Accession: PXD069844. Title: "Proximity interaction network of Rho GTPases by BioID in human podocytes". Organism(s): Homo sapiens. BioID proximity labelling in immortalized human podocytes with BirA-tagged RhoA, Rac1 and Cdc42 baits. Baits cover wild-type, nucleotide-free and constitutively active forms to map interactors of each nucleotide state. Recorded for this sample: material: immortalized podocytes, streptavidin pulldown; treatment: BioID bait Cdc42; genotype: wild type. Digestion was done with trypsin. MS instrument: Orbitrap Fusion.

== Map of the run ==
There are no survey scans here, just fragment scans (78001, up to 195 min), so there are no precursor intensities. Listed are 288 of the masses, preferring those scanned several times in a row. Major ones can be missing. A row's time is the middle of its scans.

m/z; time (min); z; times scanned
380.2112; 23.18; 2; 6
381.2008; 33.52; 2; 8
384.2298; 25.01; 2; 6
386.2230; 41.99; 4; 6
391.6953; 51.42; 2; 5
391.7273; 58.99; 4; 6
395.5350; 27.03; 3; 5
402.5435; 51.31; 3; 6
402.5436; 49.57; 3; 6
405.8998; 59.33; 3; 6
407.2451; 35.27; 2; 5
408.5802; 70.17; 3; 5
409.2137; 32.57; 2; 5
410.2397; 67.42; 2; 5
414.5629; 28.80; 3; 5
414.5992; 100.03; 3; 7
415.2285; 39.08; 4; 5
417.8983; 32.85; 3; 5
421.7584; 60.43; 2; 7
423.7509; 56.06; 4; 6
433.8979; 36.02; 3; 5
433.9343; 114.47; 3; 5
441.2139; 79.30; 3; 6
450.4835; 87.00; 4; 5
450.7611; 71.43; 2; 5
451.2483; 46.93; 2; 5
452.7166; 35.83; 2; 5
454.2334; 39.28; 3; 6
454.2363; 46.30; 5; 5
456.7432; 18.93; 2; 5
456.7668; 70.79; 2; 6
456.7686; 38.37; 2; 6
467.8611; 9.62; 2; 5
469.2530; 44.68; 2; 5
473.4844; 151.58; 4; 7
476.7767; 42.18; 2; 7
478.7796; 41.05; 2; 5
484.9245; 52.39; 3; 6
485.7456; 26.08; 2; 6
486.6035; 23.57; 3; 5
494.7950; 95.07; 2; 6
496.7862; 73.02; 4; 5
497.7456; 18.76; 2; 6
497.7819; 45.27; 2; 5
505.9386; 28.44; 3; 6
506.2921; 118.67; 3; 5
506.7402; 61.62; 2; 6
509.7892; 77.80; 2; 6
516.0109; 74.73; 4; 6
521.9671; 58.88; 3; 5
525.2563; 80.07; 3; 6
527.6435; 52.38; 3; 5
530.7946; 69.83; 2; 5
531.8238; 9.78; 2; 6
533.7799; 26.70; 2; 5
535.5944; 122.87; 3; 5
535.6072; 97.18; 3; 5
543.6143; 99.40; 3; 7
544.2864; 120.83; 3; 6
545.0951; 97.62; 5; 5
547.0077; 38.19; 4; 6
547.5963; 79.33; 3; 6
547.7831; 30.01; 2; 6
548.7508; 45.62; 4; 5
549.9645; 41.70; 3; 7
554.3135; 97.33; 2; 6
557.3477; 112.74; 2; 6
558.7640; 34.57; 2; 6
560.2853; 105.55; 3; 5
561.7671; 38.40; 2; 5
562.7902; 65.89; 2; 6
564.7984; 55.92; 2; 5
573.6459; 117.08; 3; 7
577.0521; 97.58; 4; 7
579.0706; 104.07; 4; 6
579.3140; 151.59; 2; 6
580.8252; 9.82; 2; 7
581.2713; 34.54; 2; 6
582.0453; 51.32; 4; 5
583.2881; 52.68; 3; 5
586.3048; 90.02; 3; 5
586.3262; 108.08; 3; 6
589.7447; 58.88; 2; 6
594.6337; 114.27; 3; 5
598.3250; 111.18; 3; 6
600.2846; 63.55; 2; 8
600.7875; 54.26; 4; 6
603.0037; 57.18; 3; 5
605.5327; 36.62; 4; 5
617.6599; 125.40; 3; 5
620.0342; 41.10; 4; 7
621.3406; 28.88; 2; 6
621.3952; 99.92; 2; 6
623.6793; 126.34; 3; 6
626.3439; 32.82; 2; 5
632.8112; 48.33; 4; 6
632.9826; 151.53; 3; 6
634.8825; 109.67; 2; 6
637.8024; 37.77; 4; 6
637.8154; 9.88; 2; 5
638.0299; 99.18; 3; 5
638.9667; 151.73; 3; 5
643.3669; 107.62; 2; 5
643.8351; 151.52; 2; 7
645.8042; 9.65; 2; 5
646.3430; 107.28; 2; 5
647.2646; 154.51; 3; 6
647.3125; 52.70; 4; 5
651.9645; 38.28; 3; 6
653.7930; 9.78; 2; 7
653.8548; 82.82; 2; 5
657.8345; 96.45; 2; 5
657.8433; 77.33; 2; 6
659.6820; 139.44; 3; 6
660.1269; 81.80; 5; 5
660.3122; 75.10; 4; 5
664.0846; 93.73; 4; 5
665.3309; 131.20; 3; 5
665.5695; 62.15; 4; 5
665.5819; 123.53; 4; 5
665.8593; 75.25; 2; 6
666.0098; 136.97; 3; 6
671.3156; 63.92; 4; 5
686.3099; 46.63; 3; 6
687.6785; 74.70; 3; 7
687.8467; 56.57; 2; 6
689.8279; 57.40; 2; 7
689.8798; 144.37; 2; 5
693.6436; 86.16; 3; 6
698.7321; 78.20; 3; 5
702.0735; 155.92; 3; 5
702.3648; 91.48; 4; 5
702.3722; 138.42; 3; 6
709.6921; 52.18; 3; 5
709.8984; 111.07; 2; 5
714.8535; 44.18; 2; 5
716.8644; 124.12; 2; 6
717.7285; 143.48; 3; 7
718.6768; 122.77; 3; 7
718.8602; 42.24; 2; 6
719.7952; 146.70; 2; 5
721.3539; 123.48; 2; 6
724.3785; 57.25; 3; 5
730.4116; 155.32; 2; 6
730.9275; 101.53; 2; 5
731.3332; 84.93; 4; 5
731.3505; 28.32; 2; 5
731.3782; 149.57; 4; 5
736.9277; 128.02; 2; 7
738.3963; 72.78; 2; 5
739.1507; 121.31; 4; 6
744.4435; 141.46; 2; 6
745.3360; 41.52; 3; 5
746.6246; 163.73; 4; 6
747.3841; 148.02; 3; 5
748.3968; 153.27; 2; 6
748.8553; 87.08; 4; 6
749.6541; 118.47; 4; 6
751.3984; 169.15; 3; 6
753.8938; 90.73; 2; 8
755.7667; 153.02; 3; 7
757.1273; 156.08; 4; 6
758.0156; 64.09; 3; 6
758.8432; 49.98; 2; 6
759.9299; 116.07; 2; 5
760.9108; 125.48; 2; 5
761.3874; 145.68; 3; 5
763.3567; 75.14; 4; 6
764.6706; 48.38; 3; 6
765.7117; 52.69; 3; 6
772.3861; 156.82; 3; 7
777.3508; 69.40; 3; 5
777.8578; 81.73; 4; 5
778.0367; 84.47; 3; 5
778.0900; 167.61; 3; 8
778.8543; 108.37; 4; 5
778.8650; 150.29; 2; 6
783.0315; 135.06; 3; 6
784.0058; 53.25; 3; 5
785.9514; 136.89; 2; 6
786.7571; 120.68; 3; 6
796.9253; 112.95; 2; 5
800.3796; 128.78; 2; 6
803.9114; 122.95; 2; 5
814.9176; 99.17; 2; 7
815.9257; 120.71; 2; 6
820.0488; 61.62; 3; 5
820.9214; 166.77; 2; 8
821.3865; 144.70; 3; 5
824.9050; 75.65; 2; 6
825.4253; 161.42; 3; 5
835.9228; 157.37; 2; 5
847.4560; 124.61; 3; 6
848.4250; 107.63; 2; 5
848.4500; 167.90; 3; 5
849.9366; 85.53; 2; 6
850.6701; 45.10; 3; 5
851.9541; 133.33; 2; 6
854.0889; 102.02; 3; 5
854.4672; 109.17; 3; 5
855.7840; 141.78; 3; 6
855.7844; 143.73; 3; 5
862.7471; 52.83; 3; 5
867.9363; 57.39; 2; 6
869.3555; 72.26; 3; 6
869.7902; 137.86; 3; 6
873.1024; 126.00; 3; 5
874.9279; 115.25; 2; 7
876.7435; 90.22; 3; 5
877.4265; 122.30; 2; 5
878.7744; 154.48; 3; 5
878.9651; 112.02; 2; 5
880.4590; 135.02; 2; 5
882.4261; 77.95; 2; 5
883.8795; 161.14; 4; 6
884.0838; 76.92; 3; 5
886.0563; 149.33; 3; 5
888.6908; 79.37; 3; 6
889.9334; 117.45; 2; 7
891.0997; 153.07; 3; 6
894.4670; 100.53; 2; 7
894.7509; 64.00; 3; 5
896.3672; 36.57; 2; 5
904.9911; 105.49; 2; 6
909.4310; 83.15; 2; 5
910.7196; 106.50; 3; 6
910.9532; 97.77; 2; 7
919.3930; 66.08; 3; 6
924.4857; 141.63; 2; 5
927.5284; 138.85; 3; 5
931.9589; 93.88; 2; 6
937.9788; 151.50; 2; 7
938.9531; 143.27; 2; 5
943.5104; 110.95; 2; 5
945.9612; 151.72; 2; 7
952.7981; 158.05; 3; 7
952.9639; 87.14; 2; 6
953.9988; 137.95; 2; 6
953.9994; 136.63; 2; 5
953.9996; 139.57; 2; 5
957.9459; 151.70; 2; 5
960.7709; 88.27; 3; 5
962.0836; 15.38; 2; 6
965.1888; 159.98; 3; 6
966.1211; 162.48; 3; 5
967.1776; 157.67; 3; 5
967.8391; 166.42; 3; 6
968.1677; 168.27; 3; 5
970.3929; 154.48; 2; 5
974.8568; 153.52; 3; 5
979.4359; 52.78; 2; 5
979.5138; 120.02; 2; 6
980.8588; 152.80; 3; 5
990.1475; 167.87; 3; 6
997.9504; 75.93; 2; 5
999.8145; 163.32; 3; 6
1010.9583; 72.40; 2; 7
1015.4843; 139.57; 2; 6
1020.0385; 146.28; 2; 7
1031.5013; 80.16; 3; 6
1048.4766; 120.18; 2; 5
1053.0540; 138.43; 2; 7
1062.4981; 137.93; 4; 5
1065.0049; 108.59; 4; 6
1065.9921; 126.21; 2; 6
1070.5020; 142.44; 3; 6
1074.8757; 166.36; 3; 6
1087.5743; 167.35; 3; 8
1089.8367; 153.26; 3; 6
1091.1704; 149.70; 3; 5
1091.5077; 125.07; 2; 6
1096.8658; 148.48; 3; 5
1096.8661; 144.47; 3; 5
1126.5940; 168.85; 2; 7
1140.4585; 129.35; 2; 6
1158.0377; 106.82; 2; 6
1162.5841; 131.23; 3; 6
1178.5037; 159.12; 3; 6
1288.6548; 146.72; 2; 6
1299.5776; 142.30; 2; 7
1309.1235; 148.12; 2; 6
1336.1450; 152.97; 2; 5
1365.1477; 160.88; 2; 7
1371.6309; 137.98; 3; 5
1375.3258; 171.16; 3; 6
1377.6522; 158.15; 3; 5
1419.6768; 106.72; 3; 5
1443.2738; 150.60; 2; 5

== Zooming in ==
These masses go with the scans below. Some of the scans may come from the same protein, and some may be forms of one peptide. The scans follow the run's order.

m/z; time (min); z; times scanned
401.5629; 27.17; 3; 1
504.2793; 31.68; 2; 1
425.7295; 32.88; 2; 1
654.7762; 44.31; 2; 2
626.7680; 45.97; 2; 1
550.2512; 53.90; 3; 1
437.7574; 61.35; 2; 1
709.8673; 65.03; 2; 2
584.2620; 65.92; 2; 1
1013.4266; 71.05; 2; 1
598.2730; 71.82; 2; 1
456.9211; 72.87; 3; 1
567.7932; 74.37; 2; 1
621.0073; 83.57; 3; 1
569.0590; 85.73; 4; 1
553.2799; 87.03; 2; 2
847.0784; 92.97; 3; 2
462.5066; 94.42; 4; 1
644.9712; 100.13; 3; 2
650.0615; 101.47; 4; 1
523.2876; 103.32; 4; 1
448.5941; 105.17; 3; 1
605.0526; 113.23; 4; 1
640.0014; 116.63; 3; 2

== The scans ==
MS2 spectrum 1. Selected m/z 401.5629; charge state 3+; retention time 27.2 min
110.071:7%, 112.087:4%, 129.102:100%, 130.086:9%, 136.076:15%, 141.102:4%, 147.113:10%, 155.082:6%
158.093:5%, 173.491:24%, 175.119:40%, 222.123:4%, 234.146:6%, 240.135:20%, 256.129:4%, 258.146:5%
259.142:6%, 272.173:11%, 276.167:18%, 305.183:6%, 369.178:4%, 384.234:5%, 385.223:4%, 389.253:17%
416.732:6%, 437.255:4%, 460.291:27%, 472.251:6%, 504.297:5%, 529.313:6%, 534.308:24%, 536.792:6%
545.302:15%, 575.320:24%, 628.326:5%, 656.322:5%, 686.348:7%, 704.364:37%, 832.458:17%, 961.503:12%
Sequences that fit: {"LKEKEDALTR": "99%"}
Source protein: DnaJ homolog subfamily C member 1 (DNAJC1, Q96KC8)
Fragment ions: 175.119 y1; 276.167 y2; 389.253 y3; 460.291 y4; 575.320 y5; 704.364 y6; 832.458 y7; 416.732 y7 2+; 961.503 y8; 545.302 y9 2+; 158.093 y1-NH3; 259.142 y2-NH3; 686.348 y6-H2O; 472.251 y8-H2O 2+; 536.792 y9-NH3 2+; 240.135 internal KE-H2O; 258.146 internal KE; 112.087 R-NH3 immonium

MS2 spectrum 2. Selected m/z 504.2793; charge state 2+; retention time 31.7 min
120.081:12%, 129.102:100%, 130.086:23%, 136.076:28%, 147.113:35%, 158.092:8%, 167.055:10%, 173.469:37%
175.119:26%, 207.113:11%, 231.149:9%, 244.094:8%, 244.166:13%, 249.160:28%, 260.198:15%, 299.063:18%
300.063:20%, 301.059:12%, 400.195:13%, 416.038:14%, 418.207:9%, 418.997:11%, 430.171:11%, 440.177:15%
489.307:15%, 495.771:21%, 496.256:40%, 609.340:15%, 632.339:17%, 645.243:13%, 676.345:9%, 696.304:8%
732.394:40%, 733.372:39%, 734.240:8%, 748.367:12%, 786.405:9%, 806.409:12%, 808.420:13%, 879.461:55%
Sequences that fit: {"KFNETQIK": "99%"}
Source protein: Rho GTPase-activating protein 5 (ARHGAP5, Q13017)
Fragment ions: 147.113 y1; 260.198 y2; 489.307 y4; 732.394 y6; 879.461 y7; 748.367 b6; 129.102 y1-H2O; 130.086 y1-NH3; 495.771 parent-NH3 2+; 120.081 F immonium

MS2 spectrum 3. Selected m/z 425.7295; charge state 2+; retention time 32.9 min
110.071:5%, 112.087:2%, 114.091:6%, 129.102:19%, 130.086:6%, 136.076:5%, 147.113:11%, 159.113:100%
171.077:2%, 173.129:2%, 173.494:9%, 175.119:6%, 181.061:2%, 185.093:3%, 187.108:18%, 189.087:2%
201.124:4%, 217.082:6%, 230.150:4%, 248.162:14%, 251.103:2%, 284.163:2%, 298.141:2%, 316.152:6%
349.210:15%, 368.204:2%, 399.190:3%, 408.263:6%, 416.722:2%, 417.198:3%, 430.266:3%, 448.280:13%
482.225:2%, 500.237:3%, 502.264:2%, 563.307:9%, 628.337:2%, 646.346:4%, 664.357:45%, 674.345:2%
Sequences that fit: {"SVTDVTTK": "99%"}
Source protein: DnaJ homolog subfamily C member 1 (DNAJC1, Q96KC8)
Fragment ions: 147.113 y1; 248.162 y2; 349.210 y3; 448.280 y4; 563.307 y5; 664.357 y6; 187.108 b2; 129.102 y1-H2O; 130.086 y1-NH3; 230.150 y2-H2O; 430.266 y4-H2O; 646.346 y6-H2O; 159.113 a2; 416.722 parent-H2O 2+; 173.129 internal VT-CO; 189.087 internal TD-CO; 201.124 internal VT; 217.082 internal TD; 298.141 internal VTD-H2O; 316.152 internal VTD; 417.198 internal TDVT

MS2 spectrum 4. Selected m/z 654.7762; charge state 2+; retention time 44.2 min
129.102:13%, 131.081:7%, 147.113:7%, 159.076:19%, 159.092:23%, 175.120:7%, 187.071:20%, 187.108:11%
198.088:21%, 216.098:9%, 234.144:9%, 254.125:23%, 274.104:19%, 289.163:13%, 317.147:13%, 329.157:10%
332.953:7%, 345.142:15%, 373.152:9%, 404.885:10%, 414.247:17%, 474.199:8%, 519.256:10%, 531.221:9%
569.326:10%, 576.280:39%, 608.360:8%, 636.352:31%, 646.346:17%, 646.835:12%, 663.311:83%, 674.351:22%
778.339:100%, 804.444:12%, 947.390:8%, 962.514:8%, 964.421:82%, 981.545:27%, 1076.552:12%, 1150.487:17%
Sequences that fit: {"ASGEWDSGTENR": "99%"}
Source protein: SH3 domain-containing protein 19 (SH3D19, Q5HYK7)
Fragment ions: 175.120 y1; 289.163 y2; 519.256 y4; 576.280 y5; 663.311 y6; 778.339 y7; 964.421 y8; 1150.487 y10; 159.076 b2; 216.098 b3; 345.142 b4; 531.221 b5; 947.390 y8-NH3; 474.199 y8-NH3 2+; 198.088 b3-H2O; 131.081 a2; 317.147 a4; 187.071 internal GE; 274.104 internal SGE; 373.152 internal GEW; 159.092 W immonium

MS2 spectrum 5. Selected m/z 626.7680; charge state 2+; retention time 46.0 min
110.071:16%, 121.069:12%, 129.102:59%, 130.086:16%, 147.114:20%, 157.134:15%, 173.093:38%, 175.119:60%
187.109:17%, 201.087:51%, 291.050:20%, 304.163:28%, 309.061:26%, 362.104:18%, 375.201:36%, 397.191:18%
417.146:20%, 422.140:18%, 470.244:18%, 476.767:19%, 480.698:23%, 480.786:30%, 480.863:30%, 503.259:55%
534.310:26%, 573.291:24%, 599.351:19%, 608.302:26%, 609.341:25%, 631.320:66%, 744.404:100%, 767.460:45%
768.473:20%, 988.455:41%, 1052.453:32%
Sequences that fit: {"AEC[+58.0055]M[+15.9949]LQQAER": "99%"}
Source protein: Plastin-2 (LCP1, P13796)
Fragment ions: 175.119 y1; 304.163 y2; 375.201 y3; 503.259 y4; 631.320 y5; 744.404 y6; 1052.453 y8; 201.087 b2; 362.104 b3; 988.455 y8-CH4SO; 173.093 a2; 309.061 internal C[+58.0055]M[+15.9949]; 422.140 internal C[+58.0055]M[+15.9949]L

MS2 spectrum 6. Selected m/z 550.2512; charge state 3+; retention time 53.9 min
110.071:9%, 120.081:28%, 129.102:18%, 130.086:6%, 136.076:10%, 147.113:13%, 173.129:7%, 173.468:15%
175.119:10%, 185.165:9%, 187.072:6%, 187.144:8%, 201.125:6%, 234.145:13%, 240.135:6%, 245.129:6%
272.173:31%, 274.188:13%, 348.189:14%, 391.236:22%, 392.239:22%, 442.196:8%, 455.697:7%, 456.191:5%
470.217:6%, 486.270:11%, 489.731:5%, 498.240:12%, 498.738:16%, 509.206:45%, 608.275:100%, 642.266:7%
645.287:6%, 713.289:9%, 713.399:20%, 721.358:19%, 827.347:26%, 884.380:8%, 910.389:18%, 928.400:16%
Sequences that fit: {"FNAHGDANTIVC[+58.0055]NSK": "99%"}
Source protein: Galectin-1 (LGALS1, P09382)
Fragment ions: 147.113 y1; 234.145 y2; 348.189 y3; 509.206 y4; 608.275 y5; 721.358 y6; 470.217 b4; 642.266 b6; 827.347 b8; 928.400 b9; 129.102 y1-H2O; 130.086 y1-NH3; 910.389 b9-H2O; 455.697 b9-H2O 2+; 456.191 b9-NH3 2+; 187.072 internal DA; 110.071 H immonium; 120.081 F immonium

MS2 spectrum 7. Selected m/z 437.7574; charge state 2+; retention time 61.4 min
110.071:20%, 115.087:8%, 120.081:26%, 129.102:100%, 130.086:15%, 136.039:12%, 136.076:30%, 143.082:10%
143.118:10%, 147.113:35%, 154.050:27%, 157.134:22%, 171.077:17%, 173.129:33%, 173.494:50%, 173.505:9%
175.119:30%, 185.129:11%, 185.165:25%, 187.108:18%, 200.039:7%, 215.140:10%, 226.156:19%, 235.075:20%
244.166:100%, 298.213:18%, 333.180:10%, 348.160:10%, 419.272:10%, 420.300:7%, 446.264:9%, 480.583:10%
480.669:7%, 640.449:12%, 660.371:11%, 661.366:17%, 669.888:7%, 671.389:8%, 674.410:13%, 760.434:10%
Sequences that fit: {"SM[+15.9949]LAIVPK": "99%"}
Source protein: SH3 domain-containing protein 19 (SH3D19, Q5HYK7)
Fragment ions: 147.113 y1; 244.166 y2; 235.075 b2; 348.160 b3; 129.102 y1-H2O; 130.086 y1-NH3; 226.156 y2-H2O; 171.077 b2-CH4SO; 298.213 internal LAI

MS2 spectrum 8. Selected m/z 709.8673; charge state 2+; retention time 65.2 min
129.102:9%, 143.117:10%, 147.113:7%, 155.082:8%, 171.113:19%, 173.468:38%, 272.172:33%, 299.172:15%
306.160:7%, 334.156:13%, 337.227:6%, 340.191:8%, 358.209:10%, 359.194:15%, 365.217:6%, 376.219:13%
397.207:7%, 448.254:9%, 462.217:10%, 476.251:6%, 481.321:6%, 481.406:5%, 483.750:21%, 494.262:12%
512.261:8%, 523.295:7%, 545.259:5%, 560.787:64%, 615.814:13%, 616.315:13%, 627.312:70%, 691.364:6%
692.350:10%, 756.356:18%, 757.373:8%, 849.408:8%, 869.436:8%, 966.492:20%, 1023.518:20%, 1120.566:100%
Sequences that fit: {"VAQPGPLEPEEPR": "99%"}
Source protein: DDRGK domain-containing protein 1 (DDRGK1, Q96HY6)
Fragment ions: 272.172 y2; 627.312 y5; 756.356 y6; 869.436 y7; 966.492 y8; 483.750 y8 2+; 1023.518 y9; 512.261 y9 2+; 1120.566 y10; 560.787 y10 2+; 171.113 b2; 299.172 b3; 615.814 y11-H2O 2+; 143.117 a2; 155.082 internal PG; 340.191 internal PLE; 365.217 internal PGPL; 397.207 internal GPLE; 494.262 internal PGPLE; 616.315 y11-H2O 2+ 13C

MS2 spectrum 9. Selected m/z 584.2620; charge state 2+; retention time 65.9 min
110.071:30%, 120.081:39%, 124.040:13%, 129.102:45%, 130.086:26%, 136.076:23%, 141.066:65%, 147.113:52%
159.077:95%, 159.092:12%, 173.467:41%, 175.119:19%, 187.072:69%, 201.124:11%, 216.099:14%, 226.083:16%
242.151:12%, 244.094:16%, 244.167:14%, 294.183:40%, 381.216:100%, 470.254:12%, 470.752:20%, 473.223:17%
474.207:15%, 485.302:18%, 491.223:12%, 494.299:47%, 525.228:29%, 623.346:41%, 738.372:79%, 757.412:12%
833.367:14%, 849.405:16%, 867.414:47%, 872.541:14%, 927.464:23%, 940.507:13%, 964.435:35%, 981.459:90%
Sequences that fit: {"GENEDELSFK": "99%"}
Source protein: SH3 domain-containing protein 19 (SH3D19, Q5HYK7)
Fragment ions: 147.113 y1; 294.183 y2; 381.216 y3; 494.299 y4; 623.346 y5; 738.372 y6; 867.414 y7; 981.459 y8; 187.072 b2; 129.102 y1-H2O; 130.086 y1-NH3; 849.405 y7-H2O; 964.435 y8-NH3; 159.077 a2; 201.124 internal LS; 216.099 internal EN-CO; 226.083 internal EN-H2O; 244.094 internal EN; 120.081 F immonium

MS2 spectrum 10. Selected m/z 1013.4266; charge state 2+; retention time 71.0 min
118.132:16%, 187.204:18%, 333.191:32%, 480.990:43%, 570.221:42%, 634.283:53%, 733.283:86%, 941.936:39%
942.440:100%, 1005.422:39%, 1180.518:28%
Sequences that fit: {"[-17.0265]-QTENNYLEC[+58.0055]QKGEDTGR": "90%"}
Source protein: SH3 domain-containing protein 19 (SH3D19, Q5HYK7)
Fragment ions: 333.191 y3; 634.283 y6; 570.221 b5; 733.283 b6

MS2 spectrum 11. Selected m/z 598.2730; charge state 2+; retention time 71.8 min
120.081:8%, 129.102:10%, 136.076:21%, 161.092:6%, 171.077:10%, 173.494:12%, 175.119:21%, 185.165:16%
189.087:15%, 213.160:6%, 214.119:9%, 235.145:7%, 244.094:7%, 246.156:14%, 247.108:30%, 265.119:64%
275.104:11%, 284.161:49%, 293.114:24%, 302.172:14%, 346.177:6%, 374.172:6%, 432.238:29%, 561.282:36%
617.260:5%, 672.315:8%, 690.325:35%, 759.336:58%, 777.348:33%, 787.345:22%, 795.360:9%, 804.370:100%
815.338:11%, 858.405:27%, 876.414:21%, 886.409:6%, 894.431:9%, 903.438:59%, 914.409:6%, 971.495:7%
Sequences that fit: {"EYVNEEWAR": "99%"}
Source protein: SH3 domain-containing protein 19 (SH3D19, Q5HYK7)
Fragment ions: 175.119 y1; 246.156 y2; 432.238 y3; 561.282 y4; 690.325 y5; 804.370 y6; 903.438 y7; 293.114 b2; 672.315 y5-H2O; 787.345 y6-NH3; 886.409 y7-NH3; 275.104 b2-H2O; 374.172 b3-H2O; 617.260 b5-H2O; 265.119 a2; 214.119 internal VN; 244.094 internal NE; 136.076 Y immonium

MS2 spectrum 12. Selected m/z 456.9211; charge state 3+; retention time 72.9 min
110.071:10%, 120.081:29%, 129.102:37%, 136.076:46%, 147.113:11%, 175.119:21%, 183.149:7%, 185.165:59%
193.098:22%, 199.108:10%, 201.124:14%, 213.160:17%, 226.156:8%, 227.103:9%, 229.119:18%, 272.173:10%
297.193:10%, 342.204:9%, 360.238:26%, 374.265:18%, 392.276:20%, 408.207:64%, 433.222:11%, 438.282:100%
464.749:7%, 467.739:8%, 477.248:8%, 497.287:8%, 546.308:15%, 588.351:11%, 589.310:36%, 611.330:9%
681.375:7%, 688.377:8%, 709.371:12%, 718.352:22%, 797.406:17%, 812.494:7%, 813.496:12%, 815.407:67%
Sequences that fit: {"VIIDIPEGGN[+0.9840]GKR": "95%"}
Source protein: SH3 domain-containing protein 19 (SH3D19, Q5HYK7)
Fragment ions: 175.119 y1; 360.238 y3; 589.310 y6; 718.352 y7; 815.407 y8; 408.207 y8 2+; 464.749 y9 2+; 213.160 b2; 185.165 a2; 342.204 internal IID

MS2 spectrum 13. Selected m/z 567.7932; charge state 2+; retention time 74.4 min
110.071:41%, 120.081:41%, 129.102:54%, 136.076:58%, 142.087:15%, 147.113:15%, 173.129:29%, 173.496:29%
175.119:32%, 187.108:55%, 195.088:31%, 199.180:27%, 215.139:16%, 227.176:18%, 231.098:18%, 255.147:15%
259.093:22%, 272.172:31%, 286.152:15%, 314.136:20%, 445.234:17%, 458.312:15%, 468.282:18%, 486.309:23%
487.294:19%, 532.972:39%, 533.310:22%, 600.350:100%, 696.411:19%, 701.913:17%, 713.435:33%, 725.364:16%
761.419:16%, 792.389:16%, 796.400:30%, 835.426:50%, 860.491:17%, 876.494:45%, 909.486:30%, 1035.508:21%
Sequences that fit: {"EEYINTLPR": "99%"}
Source protein: Rho GTPase-activating protein 5 (ARHGAP5, Q13017)
Fragment ions: 175.119 y1; 272.172 y2; 486.309 y4; 600.350 y5; 713.435 y6; 876.494 y7; 259.093 b2; 255.147 y2-NH3; 696.411 y6-NH3; 231.098 a2; 136.076 Y immonium

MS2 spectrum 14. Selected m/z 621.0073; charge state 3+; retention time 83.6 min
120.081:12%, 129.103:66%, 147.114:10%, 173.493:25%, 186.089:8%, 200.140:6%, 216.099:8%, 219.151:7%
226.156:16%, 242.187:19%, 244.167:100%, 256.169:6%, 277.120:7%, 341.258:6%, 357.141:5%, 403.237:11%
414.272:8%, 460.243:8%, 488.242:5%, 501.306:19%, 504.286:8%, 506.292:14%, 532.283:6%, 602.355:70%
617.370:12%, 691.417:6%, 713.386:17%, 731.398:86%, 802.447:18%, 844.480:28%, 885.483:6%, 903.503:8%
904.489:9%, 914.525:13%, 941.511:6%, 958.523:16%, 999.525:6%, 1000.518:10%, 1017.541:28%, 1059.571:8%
Sequences that fit: {"IKVFEGQTNIETSGLPK": "99%"}
Source protein: SH3 domain-containing protein 19 (SH3D19, Q5HYK7)
Fragment ions: 147.114 y1; 244.167 y2; 414.272 y4; 501.306 y5; 602.355 y6; 731.398 y7; 844.480 y8; 958.523 y9; 1059.571 y10; 242.187 b2; 341.258 b3; 617.370 b5; 802.447 b7; 903.503 b8; 1017.541 b9; 129.103 y1-H2O; 226.156 y2-H2O; 713.386 y7-H2O; 885.483 b8-H2O; 999.525 b9-H2O; 1000.518 b9-NH3; 186.089 internal GQ; 216.099 internal TN; 277.120 internal FE; 504.286 internal KVFE; 120.081 F immonium

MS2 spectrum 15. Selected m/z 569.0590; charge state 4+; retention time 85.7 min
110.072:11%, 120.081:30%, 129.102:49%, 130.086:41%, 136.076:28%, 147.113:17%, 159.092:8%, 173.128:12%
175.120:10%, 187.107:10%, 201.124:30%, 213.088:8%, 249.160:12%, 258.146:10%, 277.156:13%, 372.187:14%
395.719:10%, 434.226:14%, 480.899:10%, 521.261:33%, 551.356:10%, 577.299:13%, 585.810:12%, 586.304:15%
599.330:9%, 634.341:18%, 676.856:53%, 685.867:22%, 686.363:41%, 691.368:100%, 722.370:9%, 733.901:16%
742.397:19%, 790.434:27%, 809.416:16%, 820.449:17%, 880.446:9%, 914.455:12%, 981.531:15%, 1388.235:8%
Sequences that fit: {"NKEPRPPSYTISIVGLSGTEK": "90%"}
Source protein: Rho GTPase-activating protein 5 (ARHGAP5, Q13017)
Fragment ions: 147.113 y1; 434.226 y4; 521.261 y5; 634.341 y6; 691.368 y7; 790.434 y8; 395.719 y8 2+; 372.187 b3; 585.810 b10 2+; 685.867 b12 2+; 742.397 b13 2+; 820.449 b15 2+; 129.102 y1-H2O; 130.086 y1-NH3; 258.146 y2-H2O; 676.856 b12-H2O 2+; 173.128 internal IS-CO; 201.124 internal IS; 136.076 Y immonium

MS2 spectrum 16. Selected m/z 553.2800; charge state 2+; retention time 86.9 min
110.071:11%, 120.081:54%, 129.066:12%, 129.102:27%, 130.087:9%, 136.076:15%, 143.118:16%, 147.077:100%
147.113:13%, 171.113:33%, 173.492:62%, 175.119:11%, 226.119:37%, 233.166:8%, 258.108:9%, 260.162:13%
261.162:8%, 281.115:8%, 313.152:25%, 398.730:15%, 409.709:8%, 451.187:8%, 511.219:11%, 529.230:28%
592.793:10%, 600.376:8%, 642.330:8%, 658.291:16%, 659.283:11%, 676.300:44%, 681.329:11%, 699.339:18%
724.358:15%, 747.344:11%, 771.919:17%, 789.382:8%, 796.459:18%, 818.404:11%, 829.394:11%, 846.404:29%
Sequences that fit: {"VAPQSSEFIGA": "90%"}
Source protein: Epidermal growth factor receptor (EGFR, P00533)
Fragment ions: 147.077 y2; 260.162 y3; 171.113 b2; 699.339 b7; 846.404 b8; 129.066 y2-H2O; 681.329 b7-H2O; 143.118 a2; 818.404 a8; 313.152 internal PQS; 451.187 internal SSEF; 529.230 internal PQSSE; 676.300 internal PQSSEF; 120.081 F immonium

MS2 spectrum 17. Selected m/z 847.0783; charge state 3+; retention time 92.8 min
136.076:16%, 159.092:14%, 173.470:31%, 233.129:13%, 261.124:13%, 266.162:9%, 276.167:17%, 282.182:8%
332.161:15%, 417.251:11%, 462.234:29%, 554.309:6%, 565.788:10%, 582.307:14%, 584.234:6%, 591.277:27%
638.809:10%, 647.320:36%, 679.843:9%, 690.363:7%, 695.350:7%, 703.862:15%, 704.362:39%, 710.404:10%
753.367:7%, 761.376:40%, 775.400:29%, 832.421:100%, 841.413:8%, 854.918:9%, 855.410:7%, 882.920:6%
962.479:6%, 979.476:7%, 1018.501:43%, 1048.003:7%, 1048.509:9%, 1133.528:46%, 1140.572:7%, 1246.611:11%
Sequences that fit: {"YPALHKPENQDIDWGALEGETR": "99%"}
Source protein: Plastin-2 (LCP1, P13796)
Fragment ions: 276.167 y2; 462.234 y4; 591.277 y5; 704.362 y6; 775.400 y7; 832.421 y8; 1018.501 y9; 1133.528 y10; 1246.611 y11; 979.476 y17 2+; 1048.003 y18 2+; 261.124 b2; 332.161 b3; 582.307 b5; 710.404 b6; 647.320 b11 2+; 703.862 b12 2+; 761.376 b13 2+; 882.920 b15 2+; 638.809 b11-NH3 2+; 695.350 b12-NH3 2+; 233.129 a2; 554.309 a5; 841.413 parent-NH3 3+; 266.162 internal HK; 282.182 internal PAL; 584.234 internal PENQD; 136.076 Y immonium; 159.092 W immonium; 1048.509 y18 2+ 13C

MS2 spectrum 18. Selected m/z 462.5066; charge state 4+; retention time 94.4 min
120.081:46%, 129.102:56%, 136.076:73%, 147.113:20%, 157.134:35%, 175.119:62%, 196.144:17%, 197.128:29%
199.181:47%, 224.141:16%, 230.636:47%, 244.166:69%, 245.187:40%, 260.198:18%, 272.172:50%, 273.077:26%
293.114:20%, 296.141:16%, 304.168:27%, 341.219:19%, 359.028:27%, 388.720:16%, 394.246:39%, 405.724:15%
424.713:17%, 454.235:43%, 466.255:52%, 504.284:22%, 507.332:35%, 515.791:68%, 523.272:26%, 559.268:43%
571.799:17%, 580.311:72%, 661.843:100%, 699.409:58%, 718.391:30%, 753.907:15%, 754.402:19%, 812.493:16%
Sequences that fit: {"QLVAIYEVLKDDERR": "99%"}
Source protein: DnaJ homolog subfamily C member 1 (DNAJC1, Q96KC8)
Fragment ions: 175.119 y1; 230.636 y3 2+; 466.255 y7 2+; 515.791 y8 2+; 580.311 y9 2+; 661.843 y10 2+; 718.391 y11 2+; 753.907 y12 2+; 341.219 b3; 571.799 y9-NH3 2+; 224.141 b2-H2O; 394.246 b4-H2O; 507.332 b5-H2O; 293.114 internal YE; 136.076 Y immonium; 754.402 y12 2+ 13C

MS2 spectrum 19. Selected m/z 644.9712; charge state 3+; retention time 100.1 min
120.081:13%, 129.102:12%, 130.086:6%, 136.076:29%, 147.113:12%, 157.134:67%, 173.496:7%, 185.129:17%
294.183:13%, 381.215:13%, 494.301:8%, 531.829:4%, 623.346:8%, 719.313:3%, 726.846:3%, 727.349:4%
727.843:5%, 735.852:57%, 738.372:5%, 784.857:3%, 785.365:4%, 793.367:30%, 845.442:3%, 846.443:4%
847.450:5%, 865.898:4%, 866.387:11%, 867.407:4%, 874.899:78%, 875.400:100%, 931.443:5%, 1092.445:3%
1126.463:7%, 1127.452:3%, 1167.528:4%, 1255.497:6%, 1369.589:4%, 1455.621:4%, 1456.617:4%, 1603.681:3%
Against scan 9, this peptide measures about 765.38 Da heavier. Recurring here: scan 9's y1, y2, y3, y4, y5, y6 and y7.
Sequences that fit: {"ALYDFRGENEDELSFK": "99%"}
Source protein: SH3 domain-containing protein 19 (SH3D19, Q5HYK7)
Fragment ions: 147.113 y1; 294.183 y2; 381.215 y3; 494.301 y4; 623.346 y5; 738.372 y6; 867.407 y7; 1167.528 y10; 735.852 y12 2+; 793.367 y13 2+; 874.899 y14 2+; 931.443 y15 2+; 185.129 b2; 129.102 y1-H2O; 130.086 y1-NH3; 726.846 y12-H2O 2+; 727.349 y12-NH3 2+; 784.857 y13-NH3 2+; 865.898 y14-H2O 2+; 866.387 y14-NH3 2+; 157.134 a2; 120.081 F immonium; 136.076 Y immonium; 785.365 y13-NH3 2+ 13C; 875.400 y14 2+ 13C

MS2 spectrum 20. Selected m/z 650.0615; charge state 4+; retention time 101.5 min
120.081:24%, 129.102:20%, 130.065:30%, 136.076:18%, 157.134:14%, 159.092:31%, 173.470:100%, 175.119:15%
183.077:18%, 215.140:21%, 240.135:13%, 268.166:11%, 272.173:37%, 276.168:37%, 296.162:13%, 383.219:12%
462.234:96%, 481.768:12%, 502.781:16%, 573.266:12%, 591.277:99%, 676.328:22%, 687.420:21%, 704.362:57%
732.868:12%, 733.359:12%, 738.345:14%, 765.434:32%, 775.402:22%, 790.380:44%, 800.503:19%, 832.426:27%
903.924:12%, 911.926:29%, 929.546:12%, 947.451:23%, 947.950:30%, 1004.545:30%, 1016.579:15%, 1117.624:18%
Sequences that fit: {"YPALHK[+58.0055]PENQDIDWGALEGETR": "30%"}
Source protein: Plastin-2 (LCP1, P13796), if the peptide is right
Fragment ions: 175.119 y1; 276.168 y2; 462.234 y4; 591.277 y5; 704.362 y6; 775.402 y7; 832.426 y8; 676.328 b11 2+; 732.868 b12 2+; 790.380 b13 2+; 911.926 b15 2+; 947.451 b16 2+; 573.266 y5-H2O; 136.076 Y immonium; 159.092 W immonium; 947.950 b16 2+ 13C

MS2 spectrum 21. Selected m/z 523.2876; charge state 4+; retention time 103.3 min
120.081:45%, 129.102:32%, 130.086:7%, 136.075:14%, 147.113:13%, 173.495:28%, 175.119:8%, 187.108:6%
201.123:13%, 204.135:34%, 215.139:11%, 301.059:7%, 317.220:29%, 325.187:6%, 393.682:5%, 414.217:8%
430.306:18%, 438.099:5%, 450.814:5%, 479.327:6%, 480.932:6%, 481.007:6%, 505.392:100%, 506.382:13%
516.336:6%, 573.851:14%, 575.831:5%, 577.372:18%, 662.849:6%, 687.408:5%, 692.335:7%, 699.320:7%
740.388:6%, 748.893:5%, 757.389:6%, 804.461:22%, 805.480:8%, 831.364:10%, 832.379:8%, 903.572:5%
Sequences that fit: {"LYHDSTNIDKVNLFILGK": "99%"}
Source protein: Rho GTPase-activating protein 5 (ARHGAP5, Q13017)
Fragment ions: 147.113 y1; 204.135 y2; 317.220 y3; 430.306 y4; 577.372 y5; 903.572 y8; 516.336 y9 2+; 573.851 y10 2+; 687.408 y12 2+; 414.217 b3; 831.364 b7; 757.389 b13 2+; 129.102 y1-H2O; 130.086 y1-NH3; 187.108 y2-NH3; 699.320 b6-H2O; 692.335 b12-NH3 2+; 120.081 F immonium; 136.075 Y immonium

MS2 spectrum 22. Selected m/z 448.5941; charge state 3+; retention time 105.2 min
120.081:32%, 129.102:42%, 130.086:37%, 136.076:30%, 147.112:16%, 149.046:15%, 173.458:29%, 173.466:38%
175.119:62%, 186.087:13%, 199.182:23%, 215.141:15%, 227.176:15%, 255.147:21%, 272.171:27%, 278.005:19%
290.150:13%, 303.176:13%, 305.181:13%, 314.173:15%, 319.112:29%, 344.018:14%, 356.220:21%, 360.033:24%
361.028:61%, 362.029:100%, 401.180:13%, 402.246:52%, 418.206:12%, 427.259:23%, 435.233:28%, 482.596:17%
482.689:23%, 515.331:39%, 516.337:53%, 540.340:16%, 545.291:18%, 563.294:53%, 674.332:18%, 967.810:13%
Sequences that fit: {"LLELALQQYPR": "99%"}
Source protein: DnaJ homolog subfamily C member 1 (DNAJC1, Q96KC8)
Fragment ions: 175.119 y1; 272.171 y2; 435.233 y3; 563.294 y4; 227.176 b2; 356.220 b3; 540.340 b5; 255.147 y2-NH3; 418.206 y3-NH3; 674.332 y5-NH3; 199.182 a2; 314.173 internal ELA; 427.259 internal LELA; 136.076 Y immonium

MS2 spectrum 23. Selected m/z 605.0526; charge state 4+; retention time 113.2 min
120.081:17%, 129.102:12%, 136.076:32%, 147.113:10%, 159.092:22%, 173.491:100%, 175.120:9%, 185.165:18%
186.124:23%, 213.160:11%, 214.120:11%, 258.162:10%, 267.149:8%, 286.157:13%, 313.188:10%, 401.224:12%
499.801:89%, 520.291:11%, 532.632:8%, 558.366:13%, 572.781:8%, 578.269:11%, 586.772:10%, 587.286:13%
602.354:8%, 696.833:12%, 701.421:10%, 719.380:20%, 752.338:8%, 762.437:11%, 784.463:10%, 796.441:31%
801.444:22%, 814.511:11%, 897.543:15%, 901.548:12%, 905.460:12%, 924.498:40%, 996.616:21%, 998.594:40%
Sequences that fit: {"EHKDNIGSQYLLNWC[+58.0055]VQIAK": "90%"}
Source protein: Epidermal growth factor receptor (EGFR, P00533)
Fragment ions: 147.113 y1; 558.366 y5; 719.380 y6; 905.460 y7; 586.772 b10 2+; 129.102 y1-H2O; 578.269 b10-NH3 2+; 136.076 Y immonium; 159.092 W immonium

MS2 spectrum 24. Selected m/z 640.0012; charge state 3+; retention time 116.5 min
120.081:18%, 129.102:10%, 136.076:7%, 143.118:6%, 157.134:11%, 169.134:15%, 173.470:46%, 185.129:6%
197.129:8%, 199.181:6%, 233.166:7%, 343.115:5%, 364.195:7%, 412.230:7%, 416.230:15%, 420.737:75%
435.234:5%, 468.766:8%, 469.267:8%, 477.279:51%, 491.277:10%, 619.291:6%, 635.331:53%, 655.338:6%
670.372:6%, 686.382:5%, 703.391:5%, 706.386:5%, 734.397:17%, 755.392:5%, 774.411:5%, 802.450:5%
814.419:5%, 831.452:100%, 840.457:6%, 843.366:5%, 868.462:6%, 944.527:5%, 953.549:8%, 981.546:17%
Sequences that fit: unidentified

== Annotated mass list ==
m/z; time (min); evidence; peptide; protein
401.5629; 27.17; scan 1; LKEKEDALTR; DNAJC1
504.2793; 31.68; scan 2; KFNETQIK; ARHGAP5
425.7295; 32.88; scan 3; SVTDVTTK; DNAJC1
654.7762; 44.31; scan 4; ASGEWDSGTENR; SH3D19
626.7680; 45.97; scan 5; AEC[+58.0055]M[+15.9949]LQQAER; LCP1
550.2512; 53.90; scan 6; FNAHGDANTIVC[+58.0055]NSK; LGALS1
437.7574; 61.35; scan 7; SM[+15.9949]LAIVPK; SH3D19
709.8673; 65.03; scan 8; VAQPGPLEPEEPR; DDRGK1
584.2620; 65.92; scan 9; GENEDELSFK; SH3D19
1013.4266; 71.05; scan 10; [-17.0265]-QTENNYLEC[+58.0055]QKGEDTGR; SH3D19
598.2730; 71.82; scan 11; EYVNEEWAR; SH3D19
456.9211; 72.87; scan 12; VIIDIPEGGN[+0.9840]GKR; SH3D19
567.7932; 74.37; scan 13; EEYINTLPR; ARHGAP5
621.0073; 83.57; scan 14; IKVFEGQTNIETSGLPK; SH3D19
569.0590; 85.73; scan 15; NKEPRPPSYTISIVGLSGTEK; ARHGAP5
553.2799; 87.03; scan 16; VAPQSSEFIGA; EGFR
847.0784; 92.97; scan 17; YPALHKPENQDIDWGALEGETR; LCP1
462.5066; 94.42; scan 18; QLVAIYEVLKDDERR; DNAJC1
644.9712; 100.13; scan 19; ALYDFRGENEDELSFK; SH3D19
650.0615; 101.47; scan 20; YPALHK[+58.0055]PENQDIDWGALEGETR (only a guess); LCP1, if the peptide is right
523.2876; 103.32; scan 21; LYHDSTNIDKVNLFILGK; ARHGAP5
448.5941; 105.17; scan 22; LLELALQQYPR; DNAJC1
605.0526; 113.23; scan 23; EHKDNIGSQYLLNWC[+58.0055]VQIAK; EGFR
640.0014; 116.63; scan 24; no label; -

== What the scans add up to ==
- Scans 1, 3, 18 and 22: 4 peptides of DnaJ homolog subfamily C member 1 (DNAJC1, Q96KC8). These scans cover residues 108-122, 257-266, 363-370 and 504-514 of its 554 residues.
- Scans 2, 13, 15 and 21: 4 peptides of Rho GTPase-activating protein 5 (ARHGAP5, Q13017). These scans cover residues 5-25, 336-344, 586-603 and 740-747 of its 1502 residues.
- Scans 4, 7, 9, 10, 11, 12, 14 and 19: 8 peptides of SH3 domain-containing protein 19 (SH3D19, Q5HYK7). These scans cover residues 17-33, 64-75, 447-463, 551-563, 602-610, 724-731 and 737-752 of its 790 residues.
- Scans 5 and 17: 2 peptides of Plastin-2 (LCP1, P13796). These scans cover residues 334-343 and 374-395 of its 627 residues. Scan 20 may belong here too.
- Scans 16 and 23: 2 peptides of Epidermal growth factor receptor (EGFR, P00533). These scans cover residues 804-823 and 1200-1210 of its 1210 residues.